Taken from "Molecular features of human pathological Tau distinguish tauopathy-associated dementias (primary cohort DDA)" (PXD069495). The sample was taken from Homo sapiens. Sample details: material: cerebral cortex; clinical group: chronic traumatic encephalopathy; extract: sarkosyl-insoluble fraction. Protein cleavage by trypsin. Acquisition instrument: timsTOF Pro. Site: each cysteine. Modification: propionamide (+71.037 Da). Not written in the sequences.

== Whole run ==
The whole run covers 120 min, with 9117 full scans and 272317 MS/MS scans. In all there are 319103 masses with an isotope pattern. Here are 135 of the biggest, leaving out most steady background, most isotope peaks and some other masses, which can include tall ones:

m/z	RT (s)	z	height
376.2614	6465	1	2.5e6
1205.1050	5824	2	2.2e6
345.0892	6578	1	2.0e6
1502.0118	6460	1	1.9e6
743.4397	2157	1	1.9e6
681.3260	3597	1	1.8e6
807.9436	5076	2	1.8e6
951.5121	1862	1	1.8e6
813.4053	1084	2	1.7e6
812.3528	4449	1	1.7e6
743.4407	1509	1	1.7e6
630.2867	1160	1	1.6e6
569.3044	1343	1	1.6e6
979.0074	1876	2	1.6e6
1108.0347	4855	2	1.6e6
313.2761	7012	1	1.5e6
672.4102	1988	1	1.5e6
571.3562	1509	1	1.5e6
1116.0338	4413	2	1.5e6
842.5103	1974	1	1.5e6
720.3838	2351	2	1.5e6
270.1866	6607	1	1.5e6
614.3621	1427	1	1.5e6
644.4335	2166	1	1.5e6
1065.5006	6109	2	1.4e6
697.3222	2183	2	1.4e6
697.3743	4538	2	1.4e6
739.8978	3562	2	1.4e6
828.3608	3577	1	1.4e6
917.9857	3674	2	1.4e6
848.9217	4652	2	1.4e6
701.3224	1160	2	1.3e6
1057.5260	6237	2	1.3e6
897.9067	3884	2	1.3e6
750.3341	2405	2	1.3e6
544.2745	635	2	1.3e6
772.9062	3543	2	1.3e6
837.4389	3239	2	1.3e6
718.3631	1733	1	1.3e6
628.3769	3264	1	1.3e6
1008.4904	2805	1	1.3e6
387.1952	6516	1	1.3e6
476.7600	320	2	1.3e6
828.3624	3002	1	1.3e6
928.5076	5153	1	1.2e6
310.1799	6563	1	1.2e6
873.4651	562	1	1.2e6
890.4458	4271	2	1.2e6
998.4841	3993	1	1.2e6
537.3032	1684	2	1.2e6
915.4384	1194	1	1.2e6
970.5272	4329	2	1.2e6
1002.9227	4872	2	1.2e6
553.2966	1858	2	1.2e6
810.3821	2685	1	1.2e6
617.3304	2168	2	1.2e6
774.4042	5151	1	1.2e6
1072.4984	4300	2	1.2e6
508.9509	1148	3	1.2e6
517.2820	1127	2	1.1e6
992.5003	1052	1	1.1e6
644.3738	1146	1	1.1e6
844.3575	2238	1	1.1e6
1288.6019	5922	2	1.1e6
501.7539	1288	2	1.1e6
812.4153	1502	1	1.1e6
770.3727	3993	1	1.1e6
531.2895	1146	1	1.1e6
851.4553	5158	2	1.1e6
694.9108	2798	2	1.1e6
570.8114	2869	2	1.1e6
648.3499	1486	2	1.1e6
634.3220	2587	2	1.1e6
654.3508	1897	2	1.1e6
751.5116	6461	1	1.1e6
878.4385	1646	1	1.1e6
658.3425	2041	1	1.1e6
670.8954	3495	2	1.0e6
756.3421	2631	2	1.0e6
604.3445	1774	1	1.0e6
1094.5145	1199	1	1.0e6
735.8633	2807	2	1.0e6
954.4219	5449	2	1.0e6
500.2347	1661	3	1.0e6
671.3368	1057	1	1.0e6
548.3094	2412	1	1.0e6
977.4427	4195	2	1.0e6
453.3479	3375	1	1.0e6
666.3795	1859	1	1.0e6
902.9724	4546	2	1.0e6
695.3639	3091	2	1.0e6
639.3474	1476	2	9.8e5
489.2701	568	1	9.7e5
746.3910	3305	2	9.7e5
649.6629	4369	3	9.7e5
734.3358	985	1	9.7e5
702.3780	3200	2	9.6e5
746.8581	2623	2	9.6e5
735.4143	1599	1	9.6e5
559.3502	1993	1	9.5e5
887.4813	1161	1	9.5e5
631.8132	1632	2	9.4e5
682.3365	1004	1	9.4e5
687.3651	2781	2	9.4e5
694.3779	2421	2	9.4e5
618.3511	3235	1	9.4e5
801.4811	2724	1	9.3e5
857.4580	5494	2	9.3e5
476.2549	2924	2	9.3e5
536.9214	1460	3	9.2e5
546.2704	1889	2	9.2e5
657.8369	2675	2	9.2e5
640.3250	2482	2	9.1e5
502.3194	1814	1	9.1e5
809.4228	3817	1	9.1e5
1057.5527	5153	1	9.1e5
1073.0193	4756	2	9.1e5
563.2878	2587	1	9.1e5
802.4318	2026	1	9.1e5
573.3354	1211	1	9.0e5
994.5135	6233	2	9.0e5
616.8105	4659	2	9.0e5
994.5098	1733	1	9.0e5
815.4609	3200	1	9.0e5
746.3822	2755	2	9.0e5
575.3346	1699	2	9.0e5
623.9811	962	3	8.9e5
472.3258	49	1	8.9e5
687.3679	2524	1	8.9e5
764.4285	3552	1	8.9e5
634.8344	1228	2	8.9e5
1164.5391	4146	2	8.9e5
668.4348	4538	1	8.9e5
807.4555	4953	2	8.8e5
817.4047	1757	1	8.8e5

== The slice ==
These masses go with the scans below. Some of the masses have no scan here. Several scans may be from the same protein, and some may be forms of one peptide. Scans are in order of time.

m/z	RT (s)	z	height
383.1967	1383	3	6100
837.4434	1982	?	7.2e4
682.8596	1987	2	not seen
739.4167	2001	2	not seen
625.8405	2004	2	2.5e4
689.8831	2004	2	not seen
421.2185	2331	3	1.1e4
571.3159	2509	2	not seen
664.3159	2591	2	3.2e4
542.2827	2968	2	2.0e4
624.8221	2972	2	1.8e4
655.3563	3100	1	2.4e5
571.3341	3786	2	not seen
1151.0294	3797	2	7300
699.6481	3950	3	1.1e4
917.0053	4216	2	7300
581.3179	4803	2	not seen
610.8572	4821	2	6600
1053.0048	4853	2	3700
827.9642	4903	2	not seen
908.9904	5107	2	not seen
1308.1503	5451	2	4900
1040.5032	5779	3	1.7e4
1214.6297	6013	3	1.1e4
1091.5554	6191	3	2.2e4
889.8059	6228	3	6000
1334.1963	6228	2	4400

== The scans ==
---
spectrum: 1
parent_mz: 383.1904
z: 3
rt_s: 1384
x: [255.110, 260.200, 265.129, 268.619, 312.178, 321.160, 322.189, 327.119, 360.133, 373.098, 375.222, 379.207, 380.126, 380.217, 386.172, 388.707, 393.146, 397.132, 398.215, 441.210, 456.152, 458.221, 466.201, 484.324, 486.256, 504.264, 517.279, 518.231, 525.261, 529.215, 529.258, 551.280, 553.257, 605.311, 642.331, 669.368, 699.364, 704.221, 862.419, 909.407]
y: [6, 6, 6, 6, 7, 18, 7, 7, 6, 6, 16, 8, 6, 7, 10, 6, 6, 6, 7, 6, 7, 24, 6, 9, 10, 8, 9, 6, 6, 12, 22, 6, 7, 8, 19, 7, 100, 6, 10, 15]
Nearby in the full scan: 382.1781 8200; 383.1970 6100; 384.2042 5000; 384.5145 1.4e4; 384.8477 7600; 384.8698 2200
ID: IGDYGLAHCK (prob. 99%)
Protein: Serine/threonine-protein kinase LMTK1 (AATK, Q6ZMQ8)
Identified fragments: {"265.129": "y4(2+)", "321.160": "y2", "322.189": "internal-LAH", "379.207": "internal-GLAH", "458.221": "y3", "529.258": "y4", "642.331": "y5", "699.364": "y6", "862.419": "y7"}

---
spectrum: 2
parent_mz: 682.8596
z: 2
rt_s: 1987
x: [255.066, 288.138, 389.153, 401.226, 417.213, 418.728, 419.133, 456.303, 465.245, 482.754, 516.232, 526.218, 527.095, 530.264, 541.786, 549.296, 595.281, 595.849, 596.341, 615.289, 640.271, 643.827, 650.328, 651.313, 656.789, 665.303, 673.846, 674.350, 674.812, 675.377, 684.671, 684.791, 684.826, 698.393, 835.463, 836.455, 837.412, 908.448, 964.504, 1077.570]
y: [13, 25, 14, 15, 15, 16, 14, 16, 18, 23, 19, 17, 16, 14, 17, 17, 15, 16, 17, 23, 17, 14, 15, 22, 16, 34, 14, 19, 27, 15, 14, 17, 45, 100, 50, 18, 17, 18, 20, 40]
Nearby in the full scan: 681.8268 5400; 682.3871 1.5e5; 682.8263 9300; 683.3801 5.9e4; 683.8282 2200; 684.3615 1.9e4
ID: CLLEHGANPALR (prob. 90%)
Protein: CAP-Gly domain-containing linker protein 3 (CLIP3, Q96DZ5)
Identified fragments: {"288.138": "b2", "401.226": "b3", "482.754": "y9(2+)", "530.264": "b4", "673.846": "precursor-H2O(2+)", "674.350": "precursor-NH3(2+)", "698.393": "y7", "835.463": "y8", "964.504": "y9", "1077.570": "y10"}

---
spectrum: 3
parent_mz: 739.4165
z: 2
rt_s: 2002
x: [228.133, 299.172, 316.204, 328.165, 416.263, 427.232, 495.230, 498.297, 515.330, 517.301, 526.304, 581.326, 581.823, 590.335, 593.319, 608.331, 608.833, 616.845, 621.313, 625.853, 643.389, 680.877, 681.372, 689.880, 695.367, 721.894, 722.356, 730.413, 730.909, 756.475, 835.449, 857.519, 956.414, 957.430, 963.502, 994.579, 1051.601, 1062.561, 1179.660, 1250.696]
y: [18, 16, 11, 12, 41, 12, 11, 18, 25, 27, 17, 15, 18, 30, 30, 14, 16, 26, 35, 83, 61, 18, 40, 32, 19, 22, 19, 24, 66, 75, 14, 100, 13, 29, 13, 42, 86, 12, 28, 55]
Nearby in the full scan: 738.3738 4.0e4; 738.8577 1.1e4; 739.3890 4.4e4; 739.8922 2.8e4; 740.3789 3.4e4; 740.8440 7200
ID: VQAQGHTLQVAGLR (prob. 99%)
Protein: Aldehyde dehydrogenase family 16 member A1 (ALDH16A1, Q8IZ83)
Identified fragments: {"228.133": "b2", "299.172": "b3", "416.263": "y4", "427.232": "b4", "515.330": "y5", "517.301": "y10-H2O(2+)", "526.304": "y10(2+)", "581.326": "y11-H2O(2+)", "581.823": "y11-NH3(2+)", "590.335": "y11(2+)", "593.319": "a6", "616.845": "y12-H2O(2+)", "621.313": "b6", "625.853": "y12(2+)", "643.389": "y6", "680.877": "y13-H2O(2+)", "681.372": "y13-NH3(2+)", "689.880": "y13(2+)", "722.356": "b7", "730.413": "precursor-H2O(2+)", "730.909": "precursor-NH3(2+)", "756.475": "y7", "835.449": "b8", "857.519": "y8", "963.502": "b9", "994.579": "y9", "1051.601": "y10", "1062.561": "b10", "1179.660": "y11", "1250.696": "y12"}

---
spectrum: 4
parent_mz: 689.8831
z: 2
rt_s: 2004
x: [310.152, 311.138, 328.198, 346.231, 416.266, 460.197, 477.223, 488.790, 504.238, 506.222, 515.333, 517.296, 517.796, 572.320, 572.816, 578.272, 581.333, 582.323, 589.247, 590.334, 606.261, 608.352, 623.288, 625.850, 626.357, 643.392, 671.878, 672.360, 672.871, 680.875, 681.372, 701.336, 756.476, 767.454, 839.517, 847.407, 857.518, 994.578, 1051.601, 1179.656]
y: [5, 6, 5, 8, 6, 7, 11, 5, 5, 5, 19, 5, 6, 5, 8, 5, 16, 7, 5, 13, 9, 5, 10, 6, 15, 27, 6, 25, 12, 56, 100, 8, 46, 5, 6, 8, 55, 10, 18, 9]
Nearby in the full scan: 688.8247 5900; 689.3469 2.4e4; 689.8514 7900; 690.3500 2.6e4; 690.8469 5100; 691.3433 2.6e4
Compared with scan 3, this peptide measures about 99.07 Da lighter. Shared peaks include that scan's y6, y7, y8, y9, y10, y11, y11(2+) and y12(2+). Shifted by that mass: that scan's b7 to 623.288 (b6 here).
ID: QAQGHTLQVAGLR (prob. 99%)
Protein: Aldehyde dehydrogenase family 16 member A1 (ALDH16A1, Q8IZ83)
Identified fragments: {"310.152": "b3-H2O", "311.138": "b3-NH3", "328.198": "y3-NH3", "416.266": "y4", "488.790": "y9-H2O(2+)", "504.238": "b5-H2O", "515.333": "y5", "517.296": "y10-H2O(2+)", "517.796": "y10-NH3(2+)", "581.333": "y11-H2O(2+)", "590.334": "y11(2+)", "606.261": "b6-NH3", "623.288": "b6", "625.850": "y12(2+)", "626.357": "y6-NH3", "643.392": "y6", "680.875": "precursor-H2O(2+)", "681.372": "precursor-NH3(2+)", "756.476": "y7", "839.517": "y8-H2O", "847.407": "b8-NH3", "857.518": "y8", "994.578": "y9", "1051.601": "y10", "1179.656": "y11"}

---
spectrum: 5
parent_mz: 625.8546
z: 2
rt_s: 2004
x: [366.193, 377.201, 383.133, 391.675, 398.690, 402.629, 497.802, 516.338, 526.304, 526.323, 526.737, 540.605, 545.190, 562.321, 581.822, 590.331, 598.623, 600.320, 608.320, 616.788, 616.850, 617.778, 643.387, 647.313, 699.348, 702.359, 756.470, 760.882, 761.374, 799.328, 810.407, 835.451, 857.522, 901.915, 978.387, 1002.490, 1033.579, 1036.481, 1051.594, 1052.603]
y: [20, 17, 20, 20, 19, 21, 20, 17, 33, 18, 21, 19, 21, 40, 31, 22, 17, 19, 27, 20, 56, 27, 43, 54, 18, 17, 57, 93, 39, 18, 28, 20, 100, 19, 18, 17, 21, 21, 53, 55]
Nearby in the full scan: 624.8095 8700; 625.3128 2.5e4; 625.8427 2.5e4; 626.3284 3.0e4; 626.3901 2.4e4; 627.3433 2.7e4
Relative to scan 4, the neutral mass is about 128.06 Da lighter. Recurring here: that scan's y6, y7, y8, y10 and y11(2+).
ID: AQGHTLQVAGLR (prob. 99%)
Protein: Aldehyde dehydrogenase family 16 member A1 (ALDH16A1, Q8IZ83)
Identified fragments: {"497.802": "y9(2+)", "526.304": "y10(2+)", "581.822": "y11-NH3(2+)", "590.331": "y11(2+)", "608.320": "b6", "616.850": "precursor-H2O(2+)", "643.387": "y6", "756.470": "y7", "835.451": "b8", "857.522": "y8", "1033.579": "y10-H2O", "1051.594": "y10", "1052.603": "y10 13C"}

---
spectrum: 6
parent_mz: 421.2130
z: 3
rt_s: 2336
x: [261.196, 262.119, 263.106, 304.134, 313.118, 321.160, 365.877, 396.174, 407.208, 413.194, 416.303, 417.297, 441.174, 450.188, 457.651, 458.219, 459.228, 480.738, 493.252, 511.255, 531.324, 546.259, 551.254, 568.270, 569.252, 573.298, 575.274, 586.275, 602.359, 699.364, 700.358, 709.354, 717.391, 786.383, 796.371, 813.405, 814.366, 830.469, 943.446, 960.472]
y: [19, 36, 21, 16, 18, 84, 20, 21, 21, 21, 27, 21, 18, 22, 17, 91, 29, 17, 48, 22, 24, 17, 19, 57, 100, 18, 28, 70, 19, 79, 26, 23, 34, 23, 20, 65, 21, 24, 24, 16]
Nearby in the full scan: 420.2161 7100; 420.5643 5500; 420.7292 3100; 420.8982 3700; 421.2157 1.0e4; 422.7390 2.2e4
ID: LGMFNIQHCK (prob. 99%)
Protein: Alpha-1-antitrypsin (SERPINA1, P01009)
Identified fragments: {"262.119": "internal-FN", "304.134": "y2-NH3", "321.160": "y2", "407.208": "y6(2+)", "458.219": "y3", "480.738": "y7(2+)", "493.252": "internal-NIQH", "546.259": "y8(2+)", "568.270": "y4-H2O", "569.252": "y4-NH3", "586.275": "y4", "699.364": "y5", "786.383": "b7-H2O", "796.371": "y6-NH3", "813.405": "y6", "943.446": "y7-NH3", "960.472": "y7"}

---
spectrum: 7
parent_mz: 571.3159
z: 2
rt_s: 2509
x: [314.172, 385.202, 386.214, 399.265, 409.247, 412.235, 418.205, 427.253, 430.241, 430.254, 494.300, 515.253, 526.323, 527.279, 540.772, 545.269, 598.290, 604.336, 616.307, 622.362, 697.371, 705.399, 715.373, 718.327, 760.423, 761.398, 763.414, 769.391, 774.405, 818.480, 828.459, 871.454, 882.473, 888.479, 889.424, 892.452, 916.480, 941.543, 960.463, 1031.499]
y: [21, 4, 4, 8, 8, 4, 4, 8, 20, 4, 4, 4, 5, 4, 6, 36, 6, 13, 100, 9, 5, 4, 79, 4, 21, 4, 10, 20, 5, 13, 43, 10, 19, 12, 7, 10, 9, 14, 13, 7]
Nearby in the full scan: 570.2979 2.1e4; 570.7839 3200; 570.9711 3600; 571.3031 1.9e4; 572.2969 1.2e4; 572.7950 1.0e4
ID: EALLVAN(+0.98)GTPR (prob. 99%)
Protein: Aldehyde dehydrogenase family 16 member A1 (ALDH16A1, Q8IZ83)
Identified fragments: {"314.172": "b3", "409.247": "b4-H2O", "412.235": "y4-H2O", "427.253": "b4", "430.241": "y4", "526.323": "b5", "545.269": "y5", "598.290": "y6-H2O", "616.307": "y6", "697.371": "y7-H2O", "715.373": "y7", "828.459": "y8", "941.543": "y9"}

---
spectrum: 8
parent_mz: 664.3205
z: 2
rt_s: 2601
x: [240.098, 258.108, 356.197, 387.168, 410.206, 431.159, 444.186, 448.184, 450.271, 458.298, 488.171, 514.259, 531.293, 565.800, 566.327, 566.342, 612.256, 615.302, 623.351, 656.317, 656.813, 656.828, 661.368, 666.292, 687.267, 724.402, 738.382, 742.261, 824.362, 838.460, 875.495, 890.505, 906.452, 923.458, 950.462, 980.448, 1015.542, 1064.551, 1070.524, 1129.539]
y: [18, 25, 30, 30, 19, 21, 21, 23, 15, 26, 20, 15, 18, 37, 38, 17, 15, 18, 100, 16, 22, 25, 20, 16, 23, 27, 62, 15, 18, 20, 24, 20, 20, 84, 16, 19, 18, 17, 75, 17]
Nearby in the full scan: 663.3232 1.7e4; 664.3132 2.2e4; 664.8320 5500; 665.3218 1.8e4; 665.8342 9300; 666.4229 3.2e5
ID: EQFGQDGPITVH (prob. 99%)
Protein: Receptor-type tyrosine-protein phosphatase F (PTPRF, P10586)
Identified fragments: {"240.098": "b2-H2O", "258.108": "b2", "356.197": "y3", "387.168": "b3-H2O", "444.186": "b4-H2O", "448.184": "internal-FGQD", "566.327": "y5", "623.351": "y6", "687.267": "b6-H2O", "738.382": "y7", "923.458": "y9", "1070.524": "y10"}

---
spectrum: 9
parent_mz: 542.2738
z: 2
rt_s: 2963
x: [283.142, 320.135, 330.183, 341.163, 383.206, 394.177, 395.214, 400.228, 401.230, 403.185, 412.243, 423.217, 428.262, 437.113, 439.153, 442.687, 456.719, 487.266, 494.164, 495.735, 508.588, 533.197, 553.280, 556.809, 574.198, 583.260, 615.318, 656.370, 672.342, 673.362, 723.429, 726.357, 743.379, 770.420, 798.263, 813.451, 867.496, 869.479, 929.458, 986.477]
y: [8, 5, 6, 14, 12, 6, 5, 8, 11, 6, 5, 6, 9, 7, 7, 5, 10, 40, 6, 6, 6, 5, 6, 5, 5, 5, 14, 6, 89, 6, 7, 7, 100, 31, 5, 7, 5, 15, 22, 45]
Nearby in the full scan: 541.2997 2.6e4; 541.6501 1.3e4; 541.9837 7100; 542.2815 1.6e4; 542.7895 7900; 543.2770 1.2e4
ID: PGWAGQSPGAR (prob. 99%)
Protein: Aldehyde dehydrogenase family 16 member A1 (ALDH16A1, Q8IZ83)
Identified fragments: {"341.163": "b3", "383.206": "y4-NH3", "400.228": "y4", "456.719": "y9-NH3(2+)", "487.266": "y5", "615.318": "y6", "672.342": "y7", "726.357": "y8-NH3", "743.379": "y8", "929.458": "y9", "986.477": "y10"}

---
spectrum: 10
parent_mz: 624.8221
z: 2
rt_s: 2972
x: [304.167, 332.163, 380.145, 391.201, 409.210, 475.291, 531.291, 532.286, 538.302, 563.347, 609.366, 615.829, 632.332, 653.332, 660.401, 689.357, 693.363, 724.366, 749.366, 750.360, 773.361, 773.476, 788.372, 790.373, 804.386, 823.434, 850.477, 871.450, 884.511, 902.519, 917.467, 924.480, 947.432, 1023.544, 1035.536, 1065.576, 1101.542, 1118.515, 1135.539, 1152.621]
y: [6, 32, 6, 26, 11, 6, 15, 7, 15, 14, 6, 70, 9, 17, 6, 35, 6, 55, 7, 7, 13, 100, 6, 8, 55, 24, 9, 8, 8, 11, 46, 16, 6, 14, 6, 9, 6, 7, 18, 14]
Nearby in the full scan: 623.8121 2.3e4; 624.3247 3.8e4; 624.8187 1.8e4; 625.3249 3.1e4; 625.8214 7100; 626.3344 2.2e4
ID: FPSIDM(+15.99)GPQLK (prob. 55%) / something unlisted (prob. 45%)
Protein: Receptor-type tyrosine-protein phosphatase F (PTPRF, P10586), if the peptide is right
Identified fragments: {"304.167": "a3", "332.163": "b3", "689.357": "y6", "804.386": "y7", "917.467": "y8", "1101.542": "y10"}

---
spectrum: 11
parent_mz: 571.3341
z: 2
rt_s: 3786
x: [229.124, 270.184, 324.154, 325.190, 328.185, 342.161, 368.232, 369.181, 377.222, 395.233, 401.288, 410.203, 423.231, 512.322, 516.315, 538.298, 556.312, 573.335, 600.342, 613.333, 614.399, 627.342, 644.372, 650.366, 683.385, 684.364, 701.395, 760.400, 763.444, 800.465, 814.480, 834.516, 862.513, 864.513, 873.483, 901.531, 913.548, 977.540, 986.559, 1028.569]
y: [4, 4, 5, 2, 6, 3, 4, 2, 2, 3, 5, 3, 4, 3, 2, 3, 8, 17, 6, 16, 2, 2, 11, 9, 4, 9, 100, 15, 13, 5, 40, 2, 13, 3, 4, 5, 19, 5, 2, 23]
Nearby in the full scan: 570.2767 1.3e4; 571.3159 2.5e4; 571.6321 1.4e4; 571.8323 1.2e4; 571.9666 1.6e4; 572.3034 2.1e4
ID: IDVIGNEILR (prob. 99%)
Protein: CAP-Gly domain-containing linker protein 3 (CLIP3, Q96DZ5)
Identified fragments: {"328.185": "b3", "401.288": "y3", "512.322": "y4-H2O", "627.342": "y5-NH3", "644.372": "y5", "683.385": "y6-H2O", "684.364": "y6-NH3", "701.395": "y6", "814.480": "y7", "913.548": "y8", "1028.569": "y9"}
Probably mixed in: GVLLFGPPGTGK [z=2] - y6 556.312, y7 613.333, y8 760.400, y9 873.483

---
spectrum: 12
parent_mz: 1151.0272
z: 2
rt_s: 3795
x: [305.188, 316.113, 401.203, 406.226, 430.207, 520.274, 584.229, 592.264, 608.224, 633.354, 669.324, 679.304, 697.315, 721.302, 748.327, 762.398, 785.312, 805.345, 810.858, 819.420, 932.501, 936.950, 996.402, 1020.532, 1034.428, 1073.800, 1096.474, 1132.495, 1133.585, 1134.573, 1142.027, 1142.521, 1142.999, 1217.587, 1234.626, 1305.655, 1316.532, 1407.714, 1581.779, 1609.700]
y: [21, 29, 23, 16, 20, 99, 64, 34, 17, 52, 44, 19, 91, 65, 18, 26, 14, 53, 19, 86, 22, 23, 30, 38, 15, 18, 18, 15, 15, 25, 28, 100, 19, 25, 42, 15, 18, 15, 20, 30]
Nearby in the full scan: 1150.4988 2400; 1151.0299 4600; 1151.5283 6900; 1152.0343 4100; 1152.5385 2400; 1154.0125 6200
ID: DEAIYECTATNSLGEINTSAK (prob. 99%)
Protein: Receptor-type tyrosine-protein phosphatase F (PTPRF, P10586)
Identified fragments: {"305.188": "y3", "316.113": "b3", "406.226": "y4", "520.274": "y5", "592.264": "b5", "633.354": "y6", "721.302": "b6", "762.398": "y7", "819.420": "y8", "932.501": "y9", "936.950": "y17(2+)", "996.402": "b8", "1133.585": "y11", "1142.027": "precursor-H2O(2+)", "1142.521": "precursor-NH3(2+)", "1217.587": "y12-NH3", "1234.626": "y12", "1305.655": "y13"}

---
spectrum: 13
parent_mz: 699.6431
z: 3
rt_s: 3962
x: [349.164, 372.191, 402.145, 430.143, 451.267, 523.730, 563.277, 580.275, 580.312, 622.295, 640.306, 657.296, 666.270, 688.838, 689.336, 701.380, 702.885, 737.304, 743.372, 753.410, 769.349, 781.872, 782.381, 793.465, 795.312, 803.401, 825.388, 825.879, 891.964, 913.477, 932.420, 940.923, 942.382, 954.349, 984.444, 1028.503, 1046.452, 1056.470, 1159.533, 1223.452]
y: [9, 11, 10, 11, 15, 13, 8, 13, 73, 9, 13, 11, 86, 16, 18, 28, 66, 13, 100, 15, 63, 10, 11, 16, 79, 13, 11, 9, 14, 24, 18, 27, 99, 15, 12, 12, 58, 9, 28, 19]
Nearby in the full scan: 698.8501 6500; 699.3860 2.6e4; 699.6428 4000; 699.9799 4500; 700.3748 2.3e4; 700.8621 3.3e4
ID: ESGCSWHGGPDGLYEYLR (prob. 99%)
Protein: Aldehyde dehydrogenase family 16 member A1 (ALDH16A1, Q8IZ83)
Identified fragments: {"349.164": "internal-HGGP", "372.191": "y5(2+)", "430.143": "b4-H2O", "451.267": "y3", "563.277": "y9(2+)", "580.312": "y4", "688.838": "y12(2+)", "689.336": "y12(2+) 13C", "743.372": "y5", "781.872": "y13(2+)", "825.388": "y14(2+)", "913.477": "y7", "932.420": "y16-NH3(2+)", "940.923": "y16(2+)", "954.349": "b9-H2O", "984.444": "y17(2+)", "1028.503": "y8", "1223.452": "b12-H2O"}

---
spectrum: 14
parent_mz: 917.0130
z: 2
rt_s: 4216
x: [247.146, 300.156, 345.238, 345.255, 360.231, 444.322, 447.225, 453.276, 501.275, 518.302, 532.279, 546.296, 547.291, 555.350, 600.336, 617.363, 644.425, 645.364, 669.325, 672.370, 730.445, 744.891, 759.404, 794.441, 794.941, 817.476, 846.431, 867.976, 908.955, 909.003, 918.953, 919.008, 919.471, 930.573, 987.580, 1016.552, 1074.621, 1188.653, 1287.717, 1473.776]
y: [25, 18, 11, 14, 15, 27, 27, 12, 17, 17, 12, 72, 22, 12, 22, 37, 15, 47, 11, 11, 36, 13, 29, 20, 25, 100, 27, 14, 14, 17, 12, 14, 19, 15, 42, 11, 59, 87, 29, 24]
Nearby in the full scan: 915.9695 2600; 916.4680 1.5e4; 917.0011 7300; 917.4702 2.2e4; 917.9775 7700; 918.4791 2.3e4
ID: VFLGEVNSGISSAQVVVK (prob. 99%)
Protein: Serine/threonine-protein kinase LMTK1 (AATK, Q6ZMQ8)
Identified fragments: {"247.146": "b2", "300.156": "internal-LGE", "345.255": "y3", "360.231": "b3", "444.322": "y4", "447.225": "internal-FLGE", "518.302": "a5", "546.296": "b5", "555.350": "y5-NH3", "645.364": "b6", "730.445": "y7", "759.404": "b7", "817.476": "y8", "846.431": "b8", "930.573": "y9", "987.580": "y10", "1016.552": "b10", "1074.621": "y11", "1188.653": "y12", "1287.717": "y13", "1473.776": "y15"}

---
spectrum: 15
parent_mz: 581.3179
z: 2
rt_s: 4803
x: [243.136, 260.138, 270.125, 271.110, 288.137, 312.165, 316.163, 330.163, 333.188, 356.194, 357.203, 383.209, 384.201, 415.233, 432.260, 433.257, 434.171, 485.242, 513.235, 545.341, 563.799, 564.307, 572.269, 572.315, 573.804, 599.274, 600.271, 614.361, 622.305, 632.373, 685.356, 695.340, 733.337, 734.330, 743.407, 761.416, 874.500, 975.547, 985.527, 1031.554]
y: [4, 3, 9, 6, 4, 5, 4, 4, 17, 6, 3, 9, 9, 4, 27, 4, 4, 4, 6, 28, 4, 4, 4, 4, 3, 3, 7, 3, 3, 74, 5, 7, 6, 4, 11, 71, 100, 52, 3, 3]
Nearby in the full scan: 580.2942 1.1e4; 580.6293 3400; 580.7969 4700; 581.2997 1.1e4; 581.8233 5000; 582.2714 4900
ID: WTLESLVTGR (prob. 99%)
Protein: Aldehyde dehydrogenase family 16 member A1 (ALDH16A1, Q8IZ83)
Identified fragments: {"243.136": "internal-LE", "260.138": "a2", "270.125": "b2-H2O", "288.137": "b2", "316.163": "y3-NH3", "333.188": "y3", "383.209": "b3-H2O", "415.233": "y4-NH3", "432.260": "y4", "545.341": "y5", "572.315": "precursor-H2O(2+)", "614.361": "y6-H2O", "632.373": "y6", "743.407": "y7-H2O", "761.416": "y7", "874.500": "y8", "975.547": "y9"}

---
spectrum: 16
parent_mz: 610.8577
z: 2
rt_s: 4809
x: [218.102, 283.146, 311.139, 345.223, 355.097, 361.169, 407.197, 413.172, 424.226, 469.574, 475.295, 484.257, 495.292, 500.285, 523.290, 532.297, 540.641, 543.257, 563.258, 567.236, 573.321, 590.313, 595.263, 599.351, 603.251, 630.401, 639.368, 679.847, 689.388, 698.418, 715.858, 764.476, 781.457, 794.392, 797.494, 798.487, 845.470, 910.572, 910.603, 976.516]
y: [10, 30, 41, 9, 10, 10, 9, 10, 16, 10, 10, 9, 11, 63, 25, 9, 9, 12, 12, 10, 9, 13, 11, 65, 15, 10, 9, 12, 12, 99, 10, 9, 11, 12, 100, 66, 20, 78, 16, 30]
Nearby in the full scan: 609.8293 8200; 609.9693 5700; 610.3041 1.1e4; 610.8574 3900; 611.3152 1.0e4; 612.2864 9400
ID: FYIVVVPIDR (prob. 99%)
Protein: Receptor-type tyrosine-protein phosphatase F (PTPRF, P10586)
Identified fragments: {"283.146": "a2", "311.139": "b2", "424.226": "b3", "475.295": "internal-YIVV", "500.285": "y4", "523.290": "b4", "599.351": "y5", "698.418": "y6", "797.494": "y7", "910.572": "y8"}

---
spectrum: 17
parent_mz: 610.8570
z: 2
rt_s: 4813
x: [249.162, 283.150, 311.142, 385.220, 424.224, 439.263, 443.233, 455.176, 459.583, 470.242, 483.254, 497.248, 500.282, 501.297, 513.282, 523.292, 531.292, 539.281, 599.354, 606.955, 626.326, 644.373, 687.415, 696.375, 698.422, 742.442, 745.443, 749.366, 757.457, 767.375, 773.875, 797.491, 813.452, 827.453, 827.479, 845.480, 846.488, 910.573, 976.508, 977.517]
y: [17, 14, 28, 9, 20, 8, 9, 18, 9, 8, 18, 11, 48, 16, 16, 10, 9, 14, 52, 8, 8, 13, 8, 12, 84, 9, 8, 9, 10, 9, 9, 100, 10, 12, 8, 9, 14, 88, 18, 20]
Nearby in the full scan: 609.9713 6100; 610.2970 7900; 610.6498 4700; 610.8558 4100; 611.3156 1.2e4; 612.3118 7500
Same precursor as scan 16 and at about the same time. Shared peaks include scan 16's b2, b3, b4, y4, y5, y6, y7 and y8.
ID: FYIVVVPIDR (prob. 99%)
Protein: Receptor-type tyrosine-protein phosphatase F (PTPRF, P10586)
Identified fragments: {"311.142": "b2", "385.220": "y3-H2O", "424.224": "b3", "483.254": "y4-NH3", "500.282": "y4", "523.292": "b4", "599.354": "y5", "698.422": "y6", "797.491": "y7", "910.573": "y8"}

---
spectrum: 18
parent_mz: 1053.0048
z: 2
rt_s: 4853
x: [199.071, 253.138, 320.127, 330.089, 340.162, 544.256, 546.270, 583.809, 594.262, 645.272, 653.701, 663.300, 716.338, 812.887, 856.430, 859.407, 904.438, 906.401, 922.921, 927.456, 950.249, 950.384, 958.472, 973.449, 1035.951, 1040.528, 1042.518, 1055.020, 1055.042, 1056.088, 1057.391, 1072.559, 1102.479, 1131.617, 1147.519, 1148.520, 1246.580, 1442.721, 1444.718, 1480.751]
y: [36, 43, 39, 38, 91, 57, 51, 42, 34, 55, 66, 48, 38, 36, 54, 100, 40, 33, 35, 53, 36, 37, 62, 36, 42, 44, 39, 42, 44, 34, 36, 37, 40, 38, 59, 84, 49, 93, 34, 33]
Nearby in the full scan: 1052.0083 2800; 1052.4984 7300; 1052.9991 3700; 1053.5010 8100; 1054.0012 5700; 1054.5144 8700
ID: IWDM(+15.99)TPVVGCSLATGFSPH (prob. 90%)
Protein: WD repeat and FYVE domain-containing protein 1 (WDFY1, Q8IWB7)
Identified fragments: {"340.162": "y3", "544.256": "y5", "645.272": "b5-H2O", "716.338": "y7", "859.407": "b7", "958.472": "b8", "1147.519": "y11", "1148.520": "y11 13C", "1246.580": "y12", "1442.721": "y14"}

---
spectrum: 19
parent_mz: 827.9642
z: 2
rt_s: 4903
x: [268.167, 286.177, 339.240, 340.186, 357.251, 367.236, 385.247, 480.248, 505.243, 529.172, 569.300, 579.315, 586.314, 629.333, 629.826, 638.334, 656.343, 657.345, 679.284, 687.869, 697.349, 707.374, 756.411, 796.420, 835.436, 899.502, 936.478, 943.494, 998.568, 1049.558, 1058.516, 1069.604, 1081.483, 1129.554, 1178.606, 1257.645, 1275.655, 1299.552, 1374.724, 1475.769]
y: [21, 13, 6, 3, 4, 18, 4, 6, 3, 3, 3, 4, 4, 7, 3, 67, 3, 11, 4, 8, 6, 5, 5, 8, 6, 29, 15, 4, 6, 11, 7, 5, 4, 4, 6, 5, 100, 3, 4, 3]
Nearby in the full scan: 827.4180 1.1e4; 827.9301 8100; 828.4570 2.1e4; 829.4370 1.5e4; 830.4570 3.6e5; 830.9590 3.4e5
ID: TLLEEAVPLSCALPK (prob. 90%)
Protein: CAP-Gly domain-containing linker protein 3 (CLIP3, Q96DZ5)
Identified fragments: {"339.240": "y3-H2O", "357.251": "y3", "586.314": "b5", "657.345": "b6", "756.411": "b7", "899.502": "y8", "998.568": "y9", "1069.604": "y10"}

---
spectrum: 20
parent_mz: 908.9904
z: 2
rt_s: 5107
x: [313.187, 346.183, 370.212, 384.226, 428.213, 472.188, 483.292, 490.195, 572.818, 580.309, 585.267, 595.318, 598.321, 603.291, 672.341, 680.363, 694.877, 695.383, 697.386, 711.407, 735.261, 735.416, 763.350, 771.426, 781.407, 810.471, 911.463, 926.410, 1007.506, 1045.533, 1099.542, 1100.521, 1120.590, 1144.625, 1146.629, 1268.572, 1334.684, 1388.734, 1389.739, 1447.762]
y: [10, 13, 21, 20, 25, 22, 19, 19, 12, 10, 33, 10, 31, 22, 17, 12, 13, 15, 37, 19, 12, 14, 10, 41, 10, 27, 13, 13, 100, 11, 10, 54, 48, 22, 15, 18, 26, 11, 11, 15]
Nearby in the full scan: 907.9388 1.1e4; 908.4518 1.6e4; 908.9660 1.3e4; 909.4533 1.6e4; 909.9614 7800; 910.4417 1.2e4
ID: VAAQLDVLPETFTLGDK (prob. 90%)
Protein: Receptor-type tyrosine-protein phosphatase F (PTPRF, P10586)
Identified fragments: {"313.187": "internal-AQL", "370.212": "b4", "384.226": "internal-AAQL", "428.213": "internal-AQLD", "483.292": "b5", "580.309": "b6-H2O", "598.321": "b6", "680.363": "y6", "697.386": "b7", "781.407": "y7", "810.471": "b8", "1007.506": "y9", "1120.590": "y10", "1334.684": "y12", "1447.762": "y13"}

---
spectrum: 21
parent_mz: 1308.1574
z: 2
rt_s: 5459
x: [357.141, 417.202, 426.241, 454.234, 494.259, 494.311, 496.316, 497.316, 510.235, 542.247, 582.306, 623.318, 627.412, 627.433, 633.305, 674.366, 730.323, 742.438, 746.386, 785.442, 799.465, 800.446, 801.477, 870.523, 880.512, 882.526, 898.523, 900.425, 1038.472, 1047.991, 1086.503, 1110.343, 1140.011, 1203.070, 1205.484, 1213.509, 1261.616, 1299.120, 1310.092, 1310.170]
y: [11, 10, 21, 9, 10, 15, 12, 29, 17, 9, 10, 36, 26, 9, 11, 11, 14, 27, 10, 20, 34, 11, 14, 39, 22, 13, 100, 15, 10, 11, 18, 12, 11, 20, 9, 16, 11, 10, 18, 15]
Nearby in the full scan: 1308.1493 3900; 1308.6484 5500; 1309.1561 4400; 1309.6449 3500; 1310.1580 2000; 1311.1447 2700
ID: VILTSIDGVPGSDYINANYIDGYR (prob. 90%)
Protein: Receptor-type tyrosine-protein phosphatase F (PTPRF, P10586)
Identified fragments: {"357.141": "internal-PGSD", "417.202": "internal-TSID", "496.316": "b5-H2O", "510.235": "y4", "623.318": "y5", "627.412": "b6", "730.323": "y12-NH3(2+)", "742.438": "b7", "799.465": "b8", "880.512": "b9-H2O", "898.523": "b9", "900.425": "y7", "1086.503": "y20-NH3(2+)"}

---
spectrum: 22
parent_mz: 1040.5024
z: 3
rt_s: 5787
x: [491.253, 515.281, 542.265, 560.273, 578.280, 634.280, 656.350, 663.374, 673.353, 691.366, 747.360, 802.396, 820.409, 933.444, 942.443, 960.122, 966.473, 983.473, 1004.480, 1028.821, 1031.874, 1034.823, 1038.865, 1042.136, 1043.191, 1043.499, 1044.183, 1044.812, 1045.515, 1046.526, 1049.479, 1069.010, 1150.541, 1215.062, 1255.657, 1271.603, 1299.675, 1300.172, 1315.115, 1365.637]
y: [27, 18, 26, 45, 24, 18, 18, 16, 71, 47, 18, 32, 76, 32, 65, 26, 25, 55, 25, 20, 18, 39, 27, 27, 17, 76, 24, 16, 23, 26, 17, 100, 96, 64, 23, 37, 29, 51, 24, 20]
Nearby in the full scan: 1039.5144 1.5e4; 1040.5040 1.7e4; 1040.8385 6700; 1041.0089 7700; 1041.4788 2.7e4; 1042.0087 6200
ID: EIFTSLEYGPVPESHACALAWLDTQDR (prob. 90%)
Protein: Aldehyde dehydrogenase family 16 member A1 (ALDH16A1, Q8IZ83)
Identified fragments: {"491.253": "b4", "560.273": "b5-H2O", "578.280": "b5", "634.280": "y5", "663.374": "a6", "673.353": "b6-H2O", "691.366": "b6", "747.360": "y6", "802.396": "b7-H2O", "820.409": "b7", "933.444": "y7", "942.443": "y16(2+)", "983.473": "b8", "1004.480": "y8", "1034.823": "precursor-NH3(3+)", "1069.010": "y19(2+)", "1150.541": "y20(2+)", "1215.062": "y21(2+)", "1271.603": "y22(2+)", "1315.115": "y23(2+)", "1365.637": "y24(2+)"}

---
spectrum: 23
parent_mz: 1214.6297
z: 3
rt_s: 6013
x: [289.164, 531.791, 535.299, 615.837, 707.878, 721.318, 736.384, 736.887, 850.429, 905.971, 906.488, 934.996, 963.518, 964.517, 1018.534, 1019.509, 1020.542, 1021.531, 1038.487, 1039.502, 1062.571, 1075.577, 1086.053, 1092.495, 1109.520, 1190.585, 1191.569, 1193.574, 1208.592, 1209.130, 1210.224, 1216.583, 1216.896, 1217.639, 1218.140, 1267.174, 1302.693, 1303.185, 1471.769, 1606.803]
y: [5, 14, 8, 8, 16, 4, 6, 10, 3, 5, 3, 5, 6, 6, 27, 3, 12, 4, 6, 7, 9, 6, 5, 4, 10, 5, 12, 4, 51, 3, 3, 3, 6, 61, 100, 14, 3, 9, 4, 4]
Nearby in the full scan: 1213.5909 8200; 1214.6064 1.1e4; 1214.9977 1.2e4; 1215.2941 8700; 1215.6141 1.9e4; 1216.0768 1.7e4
ID: NLNYDTFGLAVPSTLPAGPEIGPSPAPPYGLFVGGR (prob. 90%)
Protein: Aldehyde dehydrogenase family 16 member A1 (ALDH16A1, Q8IZ83)
Identified fragments: {"289.164": "y3", "531.791": "y10(2+)", "535.299": "y5", "615.837": "y12(2+)", "707.878": "y14(2+)", "721.318": "b6", "736.384": "y15(2+)", "736.887": "y15(2+) 13C", "905.971": "y18(2+)", "1018.534": "y21(2+)", "1038.487": "b9", "1062.571": "y10", "1092.495": "b10-NH3", "1109.520": "b10", "1190.585": "b11-H2O", "1191.569": "b11-NH3", "1208.592": "b11", "1209.130": "y25-NH3(2+)", "1217.639": "y25(2+)", "1218.140": "y25(2+) 13C", "1267.174": "y26(2+)", "1302.693": "y27(2+)", "1471.769": "y15", "1606.803": "b15"}

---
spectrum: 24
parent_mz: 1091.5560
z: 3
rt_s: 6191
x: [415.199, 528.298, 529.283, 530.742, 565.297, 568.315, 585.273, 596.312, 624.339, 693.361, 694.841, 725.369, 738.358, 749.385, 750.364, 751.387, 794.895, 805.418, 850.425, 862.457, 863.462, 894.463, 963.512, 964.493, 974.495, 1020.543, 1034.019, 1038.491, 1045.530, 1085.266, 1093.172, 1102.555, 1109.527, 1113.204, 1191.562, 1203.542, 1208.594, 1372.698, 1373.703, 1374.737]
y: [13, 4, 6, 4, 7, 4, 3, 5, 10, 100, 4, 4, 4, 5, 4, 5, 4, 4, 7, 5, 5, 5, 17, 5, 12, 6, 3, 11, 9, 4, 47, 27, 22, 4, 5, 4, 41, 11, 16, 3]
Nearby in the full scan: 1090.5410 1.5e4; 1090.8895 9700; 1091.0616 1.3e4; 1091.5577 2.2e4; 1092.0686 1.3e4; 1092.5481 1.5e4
Compared with scan 23, this peptide measures about 369.22 Da lighter. The peaks in common include scan 23's b9, b10 and b11. Moved by the same mass: scan 23's y10 to 693.361 (y6 here), y15 to 1102.555 (y11 here).
ID: NLNYDTFGLAVPSTLPAGPEIGPSPAPPYGLF (prob. 60%) / something unlisted (prob. 40%)
Protein: Aldehyde dehydrogenase family 16 member A1 (ALDH16A1, Q8IZ83), if the peptide is right
Identified fragments: {"415.199": "internal-PPYG", "565.297": "internal-PAGPEI", "596.312": "y5", "693.361": "y6", "1038.491": "b9", "1045.530": "y10", "1102.555": "y11", "1109.527": "b10", "1191.562": "b11-NH3", "1208.594": "b11"}

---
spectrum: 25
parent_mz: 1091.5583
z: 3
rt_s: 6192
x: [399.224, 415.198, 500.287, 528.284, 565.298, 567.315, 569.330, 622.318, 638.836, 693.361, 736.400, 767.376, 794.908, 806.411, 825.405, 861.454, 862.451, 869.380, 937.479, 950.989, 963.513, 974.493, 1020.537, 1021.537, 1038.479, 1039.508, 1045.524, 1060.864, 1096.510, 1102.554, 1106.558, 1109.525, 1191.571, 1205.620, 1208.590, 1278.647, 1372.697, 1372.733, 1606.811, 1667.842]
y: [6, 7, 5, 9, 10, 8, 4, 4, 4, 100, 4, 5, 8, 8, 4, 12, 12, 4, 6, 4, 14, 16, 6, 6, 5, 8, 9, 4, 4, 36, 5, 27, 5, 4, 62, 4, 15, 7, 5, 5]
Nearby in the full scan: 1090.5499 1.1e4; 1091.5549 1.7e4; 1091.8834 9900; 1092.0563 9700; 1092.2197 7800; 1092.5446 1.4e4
Relative to scan 23, the neutral mass is about 369.21 Da lighter. The peaks in common include that scan's b9, b10, b11 and b15. Moved by the same mass: scan 23's y10 to 693.361 (y6 here), y15 to 1102.554 (y11 here).
ID: NLNYDTFGLAVPSTLPAGPEIGPSPAPPYGLF (prob. 90%)
Protein: Aldehyde dehydrogenase family 16 member A1 (ALDH16A1, Q8IZ83)
Identified fragments: {"399.224": "internal-PSTL", "415.198": "internal-PPYG", "528.284": "internal-PPYGL", "565.298": "internal-PAGPEI", "567.315": "internal-PSTLPA", "693.361": "y6", "861.454": "y8", "862.451": "y8 13C", "1038.479": "b9", "1045.524": "y10", "1102.554": "y11", "1109.525": "b10", "1191.571": "b11-NH3", "1208.590": "b11", "1606.811": "b15"}

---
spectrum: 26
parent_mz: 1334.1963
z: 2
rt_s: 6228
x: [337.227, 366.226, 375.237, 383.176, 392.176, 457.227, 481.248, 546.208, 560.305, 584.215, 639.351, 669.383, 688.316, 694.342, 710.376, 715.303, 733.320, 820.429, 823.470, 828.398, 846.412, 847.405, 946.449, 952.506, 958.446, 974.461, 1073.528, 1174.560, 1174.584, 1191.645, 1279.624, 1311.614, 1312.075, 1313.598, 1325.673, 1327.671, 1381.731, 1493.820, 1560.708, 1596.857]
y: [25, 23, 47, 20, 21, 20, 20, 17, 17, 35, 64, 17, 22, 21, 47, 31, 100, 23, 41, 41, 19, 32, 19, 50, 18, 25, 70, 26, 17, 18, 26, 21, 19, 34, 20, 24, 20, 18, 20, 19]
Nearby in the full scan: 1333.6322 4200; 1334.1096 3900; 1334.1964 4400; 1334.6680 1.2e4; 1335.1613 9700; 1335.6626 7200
ID: GTETCGLIQVTLLDTVELATYTVR (prob. 90%)
Protein: Receptor-type tyrosine-protein phosphatase F (PTPRF, P10586)
Identified fragments: {"375.237": "y3", "639.351": "y5", "710.376": "y6", "715.303": "b7-H2O", "733.320": "b7", "823.470": "y7", "828.398": "b8-H2O", "846.412": "b8", "952.506": "y8", "974.461": "b9", "1073.528": "b10", "1174.584": "b11", "1325.673": "precursor-NH3(2+)", "1493.820": "y13"}

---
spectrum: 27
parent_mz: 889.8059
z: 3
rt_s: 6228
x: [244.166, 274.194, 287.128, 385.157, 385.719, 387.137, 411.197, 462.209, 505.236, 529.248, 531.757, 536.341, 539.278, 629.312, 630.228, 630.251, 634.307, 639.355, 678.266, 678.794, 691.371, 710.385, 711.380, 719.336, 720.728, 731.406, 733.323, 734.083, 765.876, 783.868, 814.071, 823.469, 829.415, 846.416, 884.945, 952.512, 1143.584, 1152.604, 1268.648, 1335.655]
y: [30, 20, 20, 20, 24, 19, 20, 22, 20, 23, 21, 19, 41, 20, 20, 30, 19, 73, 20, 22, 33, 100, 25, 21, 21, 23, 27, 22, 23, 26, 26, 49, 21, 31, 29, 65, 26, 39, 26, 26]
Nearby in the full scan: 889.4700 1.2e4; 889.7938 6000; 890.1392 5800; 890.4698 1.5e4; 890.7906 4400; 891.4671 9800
Same neutral mass as scan 26, in a different charge state and at about the same time. Shared peaks include that scan's b7, b8, y5, y6, y7 and y8.
ID: GTETCGLIQVTLLDTVELATYTVR (prob. 90%)
Protein: Receptor-type tyrosine-protein phosphatase F (PTPRF, P10586)
Identified fragments: {"639.355": "y5", "710.385": "y6", "733.323": "b7", "823.469": "y7", "846.416": "b8", "952.512": "y8"}

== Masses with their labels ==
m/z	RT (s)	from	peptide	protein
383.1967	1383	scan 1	IGDYGLAHCK	AATK
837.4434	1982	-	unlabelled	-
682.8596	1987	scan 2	CLLEHGANPALR	CLIP3
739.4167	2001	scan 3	VQAQGHTLQVAGLR	ALDH16A1
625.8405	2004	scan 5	AQGHTLQVAGLR	ALDH16A1
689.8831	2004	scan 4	QAQGHTLQVAGLR	ALDH16A1
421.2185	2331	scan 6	LGMFNIQHCK	SERPINA1
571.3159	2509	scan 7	EALLVAN(+0.98)GTPR	ALDH16A1
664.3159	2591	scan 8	EQFGQDGPITVH	PTPRF
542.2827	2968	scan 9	PGWAGQSPGAR	ALDH16A1
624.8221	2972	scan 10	FPSIDM(+15.99)GPQLK (uncertain)	PTPRF, if the peptide is right
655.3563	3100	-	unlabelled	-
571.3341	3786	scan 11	IDVIGNEILR	CLIP3
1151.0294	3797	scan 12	DEAIYECTATNSLGEINTSAK	PTPRF
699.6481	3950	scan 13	ESGCSWHGGPDGLYEYLR	ALDH16A1
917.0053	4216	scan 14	VFLGEVNSGISSAQVVVK	AATK
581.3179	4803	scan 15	WTLESLVTGR	ALDH16A1
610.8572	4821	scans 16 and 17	FYIVVVPIDR	PTPRF
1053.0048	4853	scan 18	IWDM(+15.99)TPVVGCSLATGFSPH	WDFY1
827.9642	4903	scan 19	TLLEEAVPLSCALPK	CLIP3
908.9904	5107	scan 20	VAAQLDVLPETFTLGDK	PTPRF
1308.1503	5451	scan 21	VILTSIDGVPGSDYINANYIDGYR	PTPRF
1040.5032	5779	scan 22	EIFTSLEYGPVPESHACALAWLDTQDR	ALDH16A1
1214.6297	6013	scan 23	NLNYDTFGLAVPSTLPAGPEIGPSPAPPYGLFVGGR	ALDH16A1
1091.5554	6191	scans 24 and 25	NLNYDTFGLAVPSTLPAGPEIGPSPAPPYGLF	ALDH16A1
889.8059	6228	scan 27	GTETCGLIQVTLLDTVELATYTVR	PTPRF
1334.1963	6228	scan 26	GTETCGLIQVTLLDTVELATYTVR	PTPRF

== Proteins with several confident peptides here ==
- Scans 1 and 14: 2 peptides of Serine/threonine-protein kinase LMTK1 (AATK, Q6ZMQ8). These scans cover residues 139-156 and 269-278 of its 1374 residues.
- Scans 2, 11 and 19: 3 peptides of CAP-Gly domain-containing linker protein 3 (CLIP3, Q96DZ5). These scans cover residues 96-105, 216-227 and 260-274 of its 547 residues.
- Scans 3, 4, 5, 7, 9, 13, 15, 22, 23 and 25: 10 peptides of Aldehyde dehydrogenase family 16 member A1 (ALDH16A1, Q8IZ83). These scans cover residues 12-38, 120-129, 414-424, 469-486, 500-535, 578-588 and 638-651 of its 802 residues. Scan 24 may belong here too.
- Scans 8, 12, 16, 17, 20, 21, 26 and 27: 6 peptides of Receptor-type tyrosine-protein phosphatase F (PTPRF, P10586). These scans cover residues 101-121, 1132-1141, 1187-1203, 1392-1415, 1468-1491 and 1827-1838 of its 1907 residues. Scan 10 may belong here too.